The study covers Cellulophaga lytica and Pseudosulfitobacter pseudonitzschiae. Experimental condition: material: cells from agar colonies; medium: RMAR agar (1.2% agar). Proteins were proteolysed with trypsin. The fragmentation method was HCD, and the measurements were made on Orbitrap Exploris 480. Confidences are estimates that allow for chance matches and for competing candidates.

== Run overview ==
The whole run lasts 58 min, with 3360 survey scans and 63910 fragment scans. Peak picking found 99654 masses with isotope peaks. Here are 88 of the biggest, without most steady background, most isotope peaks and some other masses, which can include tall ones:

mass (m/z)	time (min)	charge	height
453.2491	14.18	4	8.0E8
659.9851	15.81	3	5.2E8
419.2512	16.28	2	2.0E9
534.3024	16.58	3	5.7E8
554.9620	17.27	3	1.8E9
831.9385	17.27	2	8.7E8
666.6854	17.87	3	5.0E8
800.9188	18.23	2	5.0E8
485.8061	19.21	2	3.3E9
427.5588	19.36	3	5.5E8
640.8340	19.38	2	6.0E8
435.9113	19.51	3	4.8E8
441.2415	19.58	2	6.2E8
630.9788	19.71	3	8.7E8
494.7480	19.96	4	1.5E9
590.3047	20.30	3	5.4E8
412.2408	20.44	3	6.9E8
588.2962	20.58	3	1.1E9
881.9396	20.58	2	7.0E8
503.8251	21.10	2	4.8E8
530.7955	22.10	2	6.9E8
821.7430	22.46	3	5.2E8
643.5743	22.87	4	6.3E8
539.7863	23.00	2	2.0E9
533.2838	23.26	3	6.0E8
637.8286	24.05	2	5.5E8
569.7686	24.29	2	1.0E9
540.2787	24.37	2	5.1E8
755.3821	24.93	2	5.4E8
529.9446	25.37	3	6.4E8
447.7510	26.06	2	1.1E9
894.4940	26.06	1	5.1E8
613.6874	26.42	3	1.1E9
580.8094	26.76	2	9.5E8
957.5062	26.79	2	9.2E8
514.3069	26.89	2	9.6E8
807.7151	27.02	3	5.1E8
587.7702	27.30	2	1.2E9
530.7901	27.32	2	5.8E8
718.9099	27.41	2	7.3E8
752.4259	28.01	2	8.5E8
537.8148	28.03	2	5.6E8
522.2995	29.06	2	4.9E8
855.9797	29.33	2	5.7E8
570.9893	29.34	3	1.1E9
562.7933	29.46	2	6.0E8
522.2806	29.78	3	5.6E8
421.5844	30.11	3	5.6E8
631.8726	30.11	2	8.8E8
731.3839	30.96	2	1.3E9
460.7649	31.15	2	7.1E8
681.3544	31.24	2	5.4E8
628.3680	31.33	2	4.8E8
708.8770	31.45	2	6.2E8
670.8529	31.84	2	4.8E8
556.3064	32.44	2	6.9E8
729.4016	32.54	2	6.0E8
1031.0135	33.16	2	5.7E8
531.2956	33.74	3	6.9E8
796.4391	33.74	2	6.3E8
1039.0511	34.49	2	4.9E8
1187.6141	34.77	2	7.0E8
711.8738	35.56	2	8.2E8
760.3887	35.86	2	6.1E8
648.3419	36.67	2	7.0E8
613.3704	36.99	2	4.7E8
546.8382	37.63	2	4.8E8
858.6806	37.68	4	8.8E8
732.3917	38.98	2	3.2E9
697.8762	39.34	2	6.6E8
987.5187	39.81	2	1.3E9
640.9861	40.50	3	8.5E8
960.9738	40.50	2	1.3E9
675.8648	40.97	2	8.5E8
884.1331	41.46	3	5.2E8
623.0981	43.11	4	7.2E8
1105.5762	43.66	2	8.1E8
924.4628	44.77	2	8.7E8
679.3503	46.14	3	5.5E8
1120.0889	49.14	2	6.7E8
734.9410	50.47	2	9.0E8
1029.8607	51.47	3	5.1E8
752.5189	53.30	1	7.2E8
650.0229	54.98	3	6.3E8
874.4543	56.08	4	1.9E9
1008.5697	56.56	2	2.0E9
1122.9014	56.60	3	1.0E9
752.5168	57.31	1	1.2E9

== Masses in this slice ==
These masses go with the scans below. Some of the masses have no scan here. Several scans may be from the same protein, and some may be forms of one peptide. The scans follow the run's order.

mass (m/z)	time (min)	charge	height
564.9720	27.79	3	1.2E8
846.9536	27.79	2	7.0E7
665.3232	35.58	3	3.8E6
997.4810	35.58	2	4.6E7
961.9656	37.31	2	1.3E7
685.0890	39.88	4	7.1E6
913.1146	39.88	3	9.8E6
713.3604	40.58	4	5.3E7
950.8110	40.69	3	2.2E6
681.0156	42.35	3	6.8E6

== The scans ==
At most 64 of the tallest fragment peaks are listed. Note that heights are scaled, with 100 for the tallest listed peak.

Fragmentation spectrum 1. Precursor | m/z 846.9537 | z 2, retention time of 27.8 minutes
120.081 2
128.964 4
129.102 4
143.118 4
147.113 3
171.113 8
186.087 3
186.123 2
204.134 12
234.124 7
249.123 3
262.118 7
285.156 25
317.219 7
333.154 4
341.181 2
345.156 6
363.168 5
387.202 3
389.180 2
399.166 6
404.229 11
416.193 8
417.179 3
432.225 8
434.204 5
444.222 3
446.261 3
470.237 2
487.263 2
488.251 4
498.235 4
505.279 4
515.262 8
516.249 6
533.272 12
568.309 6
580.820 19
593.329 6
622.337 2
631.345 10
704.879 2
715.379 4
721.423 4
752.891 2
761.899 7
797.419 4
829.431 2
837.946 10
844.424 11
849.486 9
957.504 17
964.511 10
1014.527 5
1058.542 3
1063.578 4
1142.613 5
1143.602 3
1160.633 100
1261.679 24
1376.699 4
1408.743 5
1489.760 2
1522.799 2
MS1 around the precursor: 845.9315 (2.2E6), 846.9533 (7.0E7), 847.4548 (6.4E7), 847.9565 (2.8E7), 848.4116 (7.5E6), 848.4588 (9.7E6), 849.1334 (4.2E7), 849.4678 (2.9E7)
Matches: {"VANFTPVDQKFEIGK": "99%"}
Labelled peaks: [(120.08, "imm. F"), (129.10, "y1-H2O"), (143.12, "a2"), (147.11, "y1"), (171.11, "b2"), (186.09, "int. AN"), (186.12, "y2-H2O"), (204.13, "y2"), (234.12, "int. NF-CO"), (249.12, "int. FT"), (262.12, "int. NF"), (285.16, "b3"), (317.22, "y3"), (333.15, "int. ANF"), (345.16, "int. NFT-H2O"), (363.17, "int. NFT"), (404.23, "a4"), (432.23, "b4"), (434.20, "int. ANFT"), (446.26, "y4"), (505.28, "a5"), (515.26, "b5-H2O"), (516.25, "b5-NH3"), (533.27, "b5"), (568.31, "int. PVDQK"), (580.82, "y10^2"), (593.33, "y5"), (622.34, "y11-H2O^2"), (631.35, "y11^2"), (704.88, "y12^2"), (715.38, "int. PVDQKF"), (721.42, "y6"), (752.89, "y13-H2O^2"), (761.90, "y13^2"), (797.42, "y14^2"), (837.95, "p-H2O^2"), (844.42, "b8"), (849.49, "y7"), (964.51, "y8"), (1063.58, "y9"), (1142.61, "y10-H2O"), (1143.60, "y10-NH3"), (1160.63, "y10"), (1261.68, "y11"), (1408.74, "y12"), (1489.76, "b13"), (1522.80, "y13")]

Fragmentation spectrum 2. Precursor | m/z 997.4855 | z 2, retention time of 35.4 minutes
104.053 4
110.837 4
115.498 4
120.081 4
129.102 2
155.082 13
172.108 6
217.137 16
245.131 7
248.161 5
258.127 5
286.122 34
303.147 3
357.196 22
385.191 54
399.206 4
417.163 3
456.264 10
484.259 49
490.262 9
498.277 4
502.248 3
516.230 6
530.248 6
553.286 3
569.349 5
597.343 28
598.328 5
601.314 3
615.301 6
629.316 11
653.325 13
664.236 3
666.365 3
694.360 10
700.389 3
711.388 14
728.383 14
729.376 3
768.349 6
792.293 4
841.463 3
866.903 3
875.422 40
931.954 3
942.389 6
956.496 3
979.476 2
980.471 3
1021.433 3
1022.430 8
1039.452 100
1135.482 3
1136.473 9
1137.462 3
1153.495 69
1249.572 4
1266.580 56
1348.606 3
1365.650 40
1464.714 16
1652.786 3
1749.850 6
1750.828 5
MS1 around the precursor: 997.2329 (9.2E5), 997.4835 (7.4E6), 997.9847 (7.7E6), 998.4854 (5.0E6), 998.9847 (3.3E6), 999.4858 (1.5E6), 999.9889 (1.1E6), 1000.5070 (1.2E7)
Matches: {"MLPGMVVINPC[+71.0371]DYNQTK": "90%"}
Labelled peaks: [(104.05, "imm. M"), (129.10, "y1-H2O"), (155.08, "int. PG"), (217.14, "a2"), (245.13, "b2"), (248.16, "y2"), (286.12, "int. PGM"), (385.19, "int. PGMV"), (399.21, "b4"), (484.26, "int. PGMVV"), (490.26, "y4"), (502.25, "a5"), (530.25, "b5"), (597.34, "int. PGMVVI"), (629.32, "b6"), (653.33, "y5"), (664.24, "int. PC[+71.0371]DYN"), (700.39, "a7"), (728.38, "b7"), (768.35, "y6"), (792.29, "int. PC[+71.0371]DYNQ"), (841.46, "b8"), (866.90, "y15-NH3^2"), (875.42, "y15^2"), (931.95, "y16^2"), (942.39, "y7"), (1021.43, "y8-H2O"), (1022.43, "y8-NH3"), (1039.45, "y8"), (1135.48, "y9-H2O"), (1136.47, "y9-NH3"), (1153.50, "y9"), (1266.58, "y10"), (1348.61, "y11-NH3"), (1365.65, "y11"), (1464.71, "y12"), (1652.79, "y14"), (1749.85, "y15")]

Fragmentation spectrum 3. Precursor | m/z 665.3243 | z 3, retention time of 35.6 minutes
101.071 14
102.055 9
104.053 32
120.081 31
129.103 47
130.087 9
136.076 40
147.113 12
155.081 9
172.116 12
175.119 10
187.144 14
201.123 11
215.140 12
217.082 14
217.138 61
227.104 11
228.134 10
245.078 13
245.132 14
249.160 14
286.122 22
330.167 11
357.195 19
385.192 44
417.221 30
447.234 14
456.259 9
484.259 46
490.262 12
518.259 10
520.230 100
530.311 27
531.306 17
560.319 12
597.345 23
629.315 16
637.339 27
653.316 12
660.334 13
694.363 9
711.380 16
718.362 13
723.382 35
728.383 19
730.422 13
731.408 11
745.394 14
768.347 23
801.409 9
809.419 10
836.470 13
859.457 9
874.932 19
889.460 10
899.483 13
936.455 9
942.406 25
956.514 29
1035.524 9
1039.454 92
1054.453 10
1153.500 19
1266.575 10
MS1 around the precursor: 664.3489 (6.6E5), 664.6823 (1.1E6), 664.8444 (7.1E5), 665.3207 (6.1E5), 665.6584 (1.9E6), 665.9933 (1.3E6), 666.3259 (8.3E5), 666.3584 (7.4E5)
Same neutral mass as scan 2, at another charge and at about the same time. Shared peaks include that scan's b6, b7, y4, y6, y7, y8, y9 and y10.
Matches: {"MLPGMVVINPC[+71.0371]DYNQTK": "90%"}
Labelled peaks: [(101.07, "imm. Q"), (104.05, "imm. M"), (129.10, "y1-H2O"), (130.09, "y1-NH3"), (136.08, "imm. Y"), (147.11, "y1"), (217.14, "a2"), (245.13, "b2"), (286.12, "int. PGM"), (385.19, "int. PGMV"), (484.26, "int. PGMVV"), (490.26, "y4"), (520.23, "y8^2"), (597.35, "int. PGMVVI"), (629.32, "b6"), (728.38, "b7"), (768.35, "y6"), (942.41, "y7"), (1039.45, "y8"), (1153.50, "y9"), (1266.58, "y10")]
Looks chimeric with: LTDMFGKELPESIIGGQR, 3+, precursor 664.35. Ions: y1 175.12, b2 215.14, b3 330.17, y4 417.22, y7 730.42, y9 956.51, b9 1035.52

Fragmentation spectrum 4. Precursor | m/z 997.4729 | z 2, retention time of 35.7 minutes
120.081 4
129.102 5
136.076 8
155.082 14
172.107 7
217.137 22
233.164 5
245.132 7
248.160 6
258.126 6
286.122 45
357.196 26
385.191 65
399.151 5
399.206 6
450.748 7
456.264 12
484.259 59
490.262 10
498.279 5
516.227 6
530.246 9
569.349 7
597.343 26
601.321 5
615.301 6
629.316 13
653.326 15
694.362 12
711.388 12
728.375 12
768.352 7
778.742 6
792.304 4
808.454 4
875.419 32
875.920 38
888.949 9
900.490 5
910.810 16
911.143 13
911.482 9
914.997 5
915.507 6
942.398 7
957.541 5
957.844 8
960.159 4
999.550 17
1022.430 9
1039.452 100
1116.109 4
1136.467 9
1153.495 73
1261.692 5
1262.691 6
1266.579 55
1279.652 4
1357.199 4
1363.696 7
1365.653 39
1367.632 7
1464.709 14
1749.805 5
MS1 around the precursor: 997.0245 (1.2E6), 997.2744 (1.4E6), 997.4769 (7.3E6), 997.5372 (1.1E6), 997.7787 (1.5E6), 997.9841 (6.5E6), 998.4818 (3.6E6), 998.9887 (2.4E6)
Same neutral mass as scan 3, at another charge and at about the same time. Shared peaks include that scan's b2, b6, y4, y6, y7, y8, y9 and y10.
Matches: {"MLPGMVVINPC[+71.0371]DYNQTK": "90%"}
Labelled peaks: [(129.10, "y1-H2O"), (136.08, "imm. Y"), (155.08, "int. PG"), (217.14, "a2"), (245.13, "b2"), (248.16, "y2"), (286.12, "int. PGM"), (385.19, "int. PGMV"), (399.21, "b4"), (484.26, "int. PGMVV"), (490.26, "y4"), (530.25, "b5"), (597.34, "int. PGMVVI"), (601.32, "a6"), (629.32, "b6"), (653.33, "y5"), (768.35, "y6"), (792.30, "int. PC[+71.0371]DYNQ"), (875.42, "y15^2"), (875.92, "y15^2 M+1"), (942.40, "y7"), (1022.43, "y8-NH3"), (1039.45, "y8"), (1136.47, "y9-NH3"), (1153.50, "y9"), (1266.58, "y10"), (1365.65, "y11"), (1464.71, "y12")]

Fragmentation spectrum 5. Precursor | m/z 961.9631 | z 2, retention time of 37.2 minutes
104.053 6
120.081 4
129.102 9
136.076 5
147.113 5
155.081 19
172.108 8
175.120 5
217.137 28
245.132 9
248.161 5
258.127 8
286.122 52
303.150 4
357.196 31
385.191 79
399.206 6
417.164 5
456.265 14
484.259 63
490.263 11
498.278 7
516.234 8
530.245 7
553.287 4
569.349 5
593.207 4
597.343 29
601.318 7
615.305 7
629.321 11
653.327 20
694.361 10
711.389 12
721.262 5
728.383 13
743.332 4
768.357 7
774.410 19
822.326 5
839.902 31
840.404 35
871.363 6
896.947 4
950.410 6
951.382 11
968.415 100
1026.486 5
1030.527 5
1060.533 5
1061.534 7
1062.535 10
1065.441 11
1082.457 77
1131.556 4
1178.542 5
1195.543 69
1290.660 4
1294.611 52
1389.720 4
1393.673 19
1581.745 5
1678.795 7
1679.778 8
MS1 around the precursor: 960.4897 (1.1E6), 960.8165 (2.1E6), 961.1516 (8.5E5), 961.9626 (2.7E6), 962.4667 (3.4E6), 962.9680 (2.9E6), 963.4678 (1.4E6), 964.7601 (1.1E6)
Against scan 4, the neutral mass is about 71.02 Da lighter. Shared peaks include scan 4's b2, b4, b5, b6, y2, y4, y5 and y6. Moved by the same mass: scan 4's y7 to 871.36, y8 to 968.42, y9 to 1082.46, y10 to 1195.54, y11 to 1294.61.
Matches: {"MLPGMVVINPCDYNQTK": "90%"}
Labelled peaks: [(104.05, "imm. M"), (129.10, "y1-H2O"), (136.08, "imm. Y"), (147.11, "y1"), (155.08, "int. PG"), (217.14, "a2"), (245.13, "b2"), (248.16, "y2"), (286.12, "int. PGM"), (385.19, "int. PGMV"), (399.21, "b4"), (484.26, "int. PGMVV"), (490.26, "y4"), (530.25, "b5"), (593.21, "int. PCDYN"), (597.34, "int. PGMVVI"), (601.32, "a6"), (629.32, "b6"), (653.33, "y5"), (721.26, "int. PCDYNQ"), (728.38, "b7"), (768.36, "y6"), (839.90, "y15^2"), (840.40, "y15^2 M+1"), (871.36, "y7"), (950.41, "y8-H2O"), (951.38, "y8-NH3"), (968.42, "y8"), (1065.44, "y9-NH3"), (1082.46, "y9"), (1195.54, "y10"), (1294.61, "y11"), (1393.67, "y12"), (1581.75, "y14"), (1678.80, "y15")]

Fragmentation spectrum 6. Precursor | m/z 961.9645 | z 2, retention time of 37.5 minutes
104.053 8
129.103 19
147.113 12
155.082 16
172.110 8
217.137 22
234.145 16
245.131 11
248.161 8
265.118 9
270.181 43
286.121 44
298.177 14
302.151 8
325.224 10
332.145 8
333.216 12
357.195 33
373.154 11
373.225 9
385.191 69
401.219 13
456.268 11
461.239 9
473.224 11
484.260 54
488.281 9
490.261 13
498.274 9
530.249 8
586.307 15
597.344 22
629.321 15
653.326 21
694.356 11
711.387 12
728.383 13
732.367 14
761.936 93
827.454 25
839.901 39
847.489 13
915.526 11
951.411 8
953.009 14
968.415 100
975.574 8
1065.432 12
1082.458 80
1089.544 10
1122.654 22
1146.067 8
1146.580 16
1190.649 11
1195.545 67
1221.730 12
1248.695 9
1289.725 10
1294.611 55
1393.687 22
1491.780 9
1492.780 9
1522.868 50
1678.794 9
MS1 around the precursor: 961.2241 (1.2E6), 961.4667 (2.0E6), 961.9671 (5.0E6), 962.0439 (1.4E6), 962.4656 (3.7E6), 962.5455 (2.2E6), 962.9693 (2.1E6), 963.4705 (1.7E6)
The same precursor as scan 5 and at about the same time. Shared peaks include that scan's y5, y8, y9, y10, y11, y12, y15 and y15^2.
Matches: {"MLPGMVVINPCDYNQTK": "90%"}
Labelled peaks: [(104.05, "imm. M"), (129.10, "y1-H2O"), (147.11, "y1"), (217.14, "a2"), (245.13, "b2"), (248.16, "y2"), (286.12, "int. PGM"), (385.19, "int. PGMV"), (484.26, "int. PGMVV"), (490.26, "y4"), (530.25, "b5"), (597.34, "int. PGMVVI"), (629.32, "b6"), (653.33, "y5"), (728.38, "b7"), (839.90, "y15^2"), (968.42, "y8"), (1065.43, "y9-NH3"), (1082.46, "y9"), (1195.55, "y10"), (1294.61, "y11"), (1393.69, "y12"), (1678.79, "y15")]

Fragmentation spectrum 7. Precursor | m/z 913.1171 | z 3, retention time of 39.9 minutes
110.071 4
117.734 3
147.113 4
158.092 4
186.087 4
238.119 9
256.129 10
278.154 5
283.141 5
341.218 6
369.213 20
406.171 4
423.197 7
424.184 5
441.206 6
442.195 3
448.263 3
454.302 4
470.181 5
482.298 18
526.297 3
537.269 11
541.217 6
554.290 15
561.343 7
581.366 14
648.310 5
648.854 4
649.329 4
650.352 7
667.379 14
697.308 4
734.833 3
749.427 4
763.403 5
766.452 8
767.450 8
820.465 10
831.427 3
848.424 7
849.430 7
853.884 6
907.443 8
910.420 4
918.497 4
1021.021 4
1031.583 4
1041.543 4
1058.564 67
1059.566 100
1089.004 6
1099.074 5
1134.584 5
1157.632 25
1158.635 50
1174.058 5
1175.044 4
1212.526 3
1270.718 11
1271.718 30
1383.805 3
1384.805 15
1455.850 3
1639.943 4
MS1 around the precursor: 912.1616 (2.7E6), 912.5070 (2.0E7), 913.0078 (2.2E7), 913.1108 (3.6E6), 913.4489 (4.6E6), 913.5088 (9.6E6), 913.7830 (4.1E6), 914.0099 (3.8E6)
Matches: {"C[+71.0371]ASHAGVTLGEDGATHQILEDIGLMK": "90%"}
Labelled peaks: [(110.07, "imm. H"), (147.11, "y1"), (278.15, "y2"), (448.26, "y4"), (470.18, "b4"), (541.22, "b5"), (561.34, "y5"), (648.85, "y11^2"), (697.31, "b7"), (763.40, "y14^2"), (831.43, "y24^3"), (853.88, "b17^2"), (907.44, "p-NH3^3"), (910.42, "b18^2"), (918.50, "y8"), (1021.02, "y19^2"), (1031.58, "y9"), (1089.00, "b21^2"), (1099.07, "y21^2"), (1134.58, "y22^2"), (1174.06, "b23^2"), (1212.53, "b12")]

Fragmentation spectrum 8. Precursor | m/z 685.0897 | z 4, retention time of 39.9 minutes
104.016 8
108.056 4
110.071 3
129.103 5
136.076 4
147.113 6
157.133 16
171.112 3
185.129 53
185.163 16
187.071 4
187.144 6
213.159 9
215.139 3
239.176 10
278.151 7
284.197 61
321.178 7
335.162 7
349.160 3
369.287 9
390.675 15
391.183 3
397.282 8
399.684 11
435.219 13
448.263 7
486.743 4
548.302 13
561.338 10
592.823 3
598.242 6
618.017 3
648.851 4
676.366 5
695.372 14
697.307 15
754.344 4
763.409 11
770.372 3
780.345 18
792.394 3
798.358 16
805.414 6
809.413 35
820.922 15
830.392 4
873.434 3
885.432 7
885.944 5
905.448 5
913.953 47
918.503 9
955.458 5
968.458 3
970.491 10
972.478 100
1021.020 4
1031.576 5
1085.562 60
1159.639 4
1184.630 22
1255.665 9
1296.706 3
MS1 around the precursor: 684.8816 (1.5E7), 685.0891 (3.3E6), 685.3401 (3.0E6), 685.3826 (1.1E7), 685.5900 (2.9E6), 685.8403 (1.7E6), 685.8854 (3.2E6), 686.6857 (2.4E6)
The same neutral mass as scan 7, at another charge and at about the same time. The peaks in common include that scan's y2, y4, y5, y8, y9, y11^2, y14^2 and y19^2.
Matches: {"C[+71.0371]ASHAGVTLGEDGATHQILEDIGLMK": "90%"}
Labelled peaks: [(110.07, "imm. H"), (129.10, "y1-H2O"), (147.11, "y1"), (278.15, "y2"), (284.20, "int. IGL"), (349.16, "b7^2"), (390.68, "b8-H2O^2"), (399.68, "b8^2"), (448.26, "y4"), (561.34, "y5"), (598.24, "b6"), (648.85, "y11^2"), (676.37, "y6"), (697.31, "b7"), (763.41, "y14^2"), (780.35, "b8-H2O"), (798.36, "b8"), (805.41, "y7"), (820.92, "y15^2"), (885.43, "y16^2"), (905.45, "y17-NH3^2"), (913.95, "y17^2"), (918.50, "y8"), (968.46, "b10"), (970.49, "y18^2"), (1021.02, "y19^2"), (1031.58, "y9"), (1159.64, "y10"), (1296.71, "y11")]

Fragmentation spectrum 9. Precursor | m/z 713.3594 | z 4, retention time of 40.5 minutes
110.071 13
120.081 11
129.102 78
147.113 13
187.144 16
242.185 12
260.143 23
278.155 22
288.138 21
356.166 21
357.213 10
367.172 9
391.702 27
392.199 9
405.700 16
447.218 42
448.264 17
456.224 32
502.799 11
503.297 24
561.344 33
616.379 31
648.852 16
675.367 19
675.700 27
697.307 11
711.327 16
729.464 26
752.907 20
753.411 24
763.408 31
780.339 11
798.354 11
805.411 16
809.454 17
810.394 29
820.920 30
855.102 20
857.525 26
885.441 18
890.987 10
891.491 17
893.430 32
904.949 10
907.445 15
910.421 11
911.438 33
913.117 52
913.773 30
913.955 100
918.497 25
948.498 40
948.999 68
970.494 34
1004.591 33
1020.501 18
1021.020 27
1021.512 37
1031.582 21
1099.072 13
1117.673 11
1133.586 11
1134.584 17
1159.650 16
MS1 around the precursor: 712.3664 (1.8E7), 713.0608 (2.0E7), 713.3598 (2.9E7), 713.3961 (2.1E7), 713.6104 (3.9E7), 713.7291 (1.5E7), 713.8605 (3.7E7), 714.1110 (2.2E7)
Relative to scan 8, the neutral mass is about 113.08 Da heavier. Shared peaks include that scan's y10, y11^2, y14^2, y15^2, y16^2, y17^2, y18^2 and y19^2. Shifted by that mass, divided by the ion's charge: scan 8's b6 to 711.33 (b7 here), b7 to 810.39 (b8 here), b7^2 to 405.70 (b8^2 here), b8 to 911.44 (b9 here), b8^2 to 456.22 (b9^2 here).
Matches: {"IC[+71.0371]ASHAGVTLGEDGATHQILEDIGLMK": "90%"}
Labelled peaks: [(110.07, "imm. H"), (129.10, "y1-H2O"), (147.11, "y1"), (260.14, "a2"), (278.16, "y2"), (288.14, "b2"), (356.17, "b7^2"), (367.17, "int. THQ"), (405.70, "b8^2"), (447.22, "b9-H2O^2"), (448.26, "y4"), (456.22, "b9^2"), (561.34, "y5"), (648.85, "y11^2"), (711.33, "b7"), (763.41, "y14^2"), (805.41, "y7"), (810.39, "b8"), (820.92, "y15^2"), (855.10, "y25^3"), (885.44, "y16^2"), (893.43, "b9-H2O"), (904.95, "y17-H2O^2"), (910.42, "b18^2"), (911.44, "b9"), (913.12, "y26^3"), (913.96, "y17^2"), (918.50, "y8"), (970.49, "y18^2"), (1021.02, "y19^2"), (1031.58, "y9"), (1099.07, "y21^2"), (1134.58, "y22^2"), (1159.65, "y10")]

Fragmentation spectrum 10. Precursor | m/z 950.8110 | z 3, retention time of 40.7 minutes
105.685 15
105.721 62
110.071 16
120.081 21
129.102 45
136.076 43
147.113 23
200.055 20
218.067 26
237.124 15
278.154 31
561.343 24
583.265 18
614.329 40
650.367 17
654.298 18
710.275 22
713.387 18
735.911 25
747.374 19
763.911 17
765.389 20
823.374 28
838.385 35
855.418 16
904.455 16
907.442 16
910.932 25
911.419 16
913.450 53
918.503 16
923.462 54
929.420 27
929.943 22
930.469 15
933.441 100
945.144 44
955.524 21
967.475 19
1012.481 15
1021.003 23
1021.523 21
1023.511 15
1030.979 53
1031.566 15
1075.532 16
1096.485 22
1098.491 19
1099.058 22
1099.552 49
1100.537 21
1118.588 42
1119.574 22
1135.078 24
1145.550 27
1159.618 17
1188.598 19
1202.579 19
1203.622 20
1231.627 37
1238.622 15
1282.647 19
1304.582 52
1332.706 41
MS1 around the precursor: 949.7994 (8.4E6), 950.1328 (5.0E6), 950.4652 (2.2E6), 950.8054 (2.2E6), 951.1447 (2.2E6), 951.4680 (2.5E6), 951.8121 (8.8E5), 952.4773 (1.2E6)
Same neutral mass as scan 9, in a different charge state and at about the same time. Shared peaks include scan 9's y1, y2, y5, y8, y9, y19^2 and y21^2.
Matches: {"IC[+71.0371]ASHAGVTLGEDGATHQILEDIGLMK": "90%"}
Labelled peaks: [(110.07, "imm. H"), (129.10, "y1-H2O"), (147.11, "y1"), (278.15, "y2"), (561.34, "y5"), (583.27, "b5"), (654.30, "b6"), (918.50, "y8"), (945.14, "p-NH3^3"), (1021.00, "y19^2"), (1023.51, "b20^2"), (1031.57, "y9"), (1099.06, "y21^2"), (1099.55, "y21^2 M+1"), (1145.55, "b22^2"), (1159.62, "y10")]

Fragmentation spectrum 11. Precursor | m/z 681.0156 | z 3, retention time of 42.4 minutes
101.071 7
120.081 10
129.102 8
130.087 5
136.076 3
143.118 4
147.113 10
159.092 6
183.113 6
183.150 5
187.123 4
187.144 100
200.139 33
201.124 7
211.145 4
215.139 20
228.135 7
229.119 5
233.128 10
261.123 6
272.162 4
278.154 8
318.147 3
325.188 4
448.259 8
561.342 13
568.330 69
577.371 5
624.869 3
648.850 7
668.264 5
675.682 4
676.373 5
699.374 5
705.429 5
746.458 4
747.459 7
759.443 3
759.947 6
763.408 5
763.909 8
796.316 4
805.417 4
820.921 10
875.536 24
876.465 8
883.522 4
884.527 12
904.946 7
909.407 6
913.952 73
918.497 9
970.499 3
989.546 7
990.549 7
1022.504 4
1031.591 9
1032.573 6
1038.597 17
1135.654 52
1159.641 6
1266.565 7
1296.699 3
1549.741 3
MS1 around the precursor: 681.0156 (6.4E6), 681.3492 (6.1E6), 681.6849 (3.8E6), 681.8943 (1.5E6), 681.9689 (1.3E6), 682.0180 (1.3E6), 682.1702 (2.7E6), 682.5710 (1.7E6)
Relative to scan 7, this peptide measures about 696.30 Da lighter. Shared peaks include scan 7's y1, y2, y4, y5, y8, y9, y11^2 and y14^2.
Matches: {"TLGEDGATHQILEDIGLMK": "99%"}
Labelled peaks: [(101.07, "imm. Q"), (129.10, "y1-H2O"), (130.09, "y1-NH3"), (147.11, "y1"), (187.14, "a2"), (201.12, "int. DI-CO"), (215.14, "b2"), (229.12, "int. DI"), (272.16, "b3"), (278.15, "y2"), (448.26, "y4"), (561.34, "y5"), (648.85, "y11^2"), (676.37, "y6"), (699.37, "y12^2"), (763.41, "y14^2"), (763.91, "y14^2 M+1"), (805.42, "y7"), (820.92, "y15^2"), (904.95, "y17-H2O^2"), (913.95, "y17^2"), (918.50, "y8"), (970.50, "y18^2"), (1031.59, "y9"), (1159.64, "y10"), (1296.70, "y11")]

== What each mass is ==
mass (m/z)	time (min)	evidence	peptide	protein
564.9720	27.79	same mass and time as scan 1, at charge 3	VANFTPVDQKFEIGK	1-deoxy-D-xylulose-5-phosphate synthase (F0RIA8)
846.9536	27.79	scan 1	VANFTPVDQKFEIGK	1-deoxy-D-xylulose-5-phosphate synthase (F0RIA8)
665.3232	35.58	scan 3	MLPGMVVINPC[+71.0371]DYNQTK	1-deoxy-D-xylulose-5-phosphate synthase (F0RIA8)
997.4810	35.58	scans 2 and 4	MLPGMVVINPC[+71.0371]DYNQTK	1-deoxy-D-xylulose-5-phosphate synthase (F0RIA8)
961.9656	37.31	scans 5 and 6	MLPGMVVINPCDYNQTK	1-deoxy-D-xylulose-5-phosphate synthase (F0RIA8)
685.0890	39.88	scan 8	C[+71.0371]ASHAGVTLGEDGATHQILEDIGLMK	1-deoxy-D-xylulose-5-phosphate synthase (F0RIA8)
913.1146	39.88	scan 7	C[+71.0371]ASHAGVTLGEDGATHQILEDIGLMK	1-deoxy-D-xylulose-5-phosphate synthase (F0RIA8)
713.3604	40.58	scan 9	IC[+71.0371]ASHAGVTLGEDGATHQILEDIGLMK	1-deoxy-D-xylulose-5-phosphate synthase (F0RIA8)
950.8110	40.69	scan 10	IC[+71.0371]ASHAGVTLGEDGATHQILEDIGLMK	1-deoxy-D-xylulose-5-phosphate synthase (F0RIA8)
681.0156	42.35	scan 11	TLGEDGATHQILEDIGLMK	1-deoxy-D-xylulose-5-phosphate synthase (F0RIA8)

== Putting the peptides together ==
- Scans 1, 2, 3, 4, 5, 6, 7, 8, 9, 10 and 11: 5 peptides of 1-deoxy-D-xylulose-5-phosphate synthase (Celly_0399, F0RIA8). These scans cover residues 108-151 and 173-187 of its 317 residues.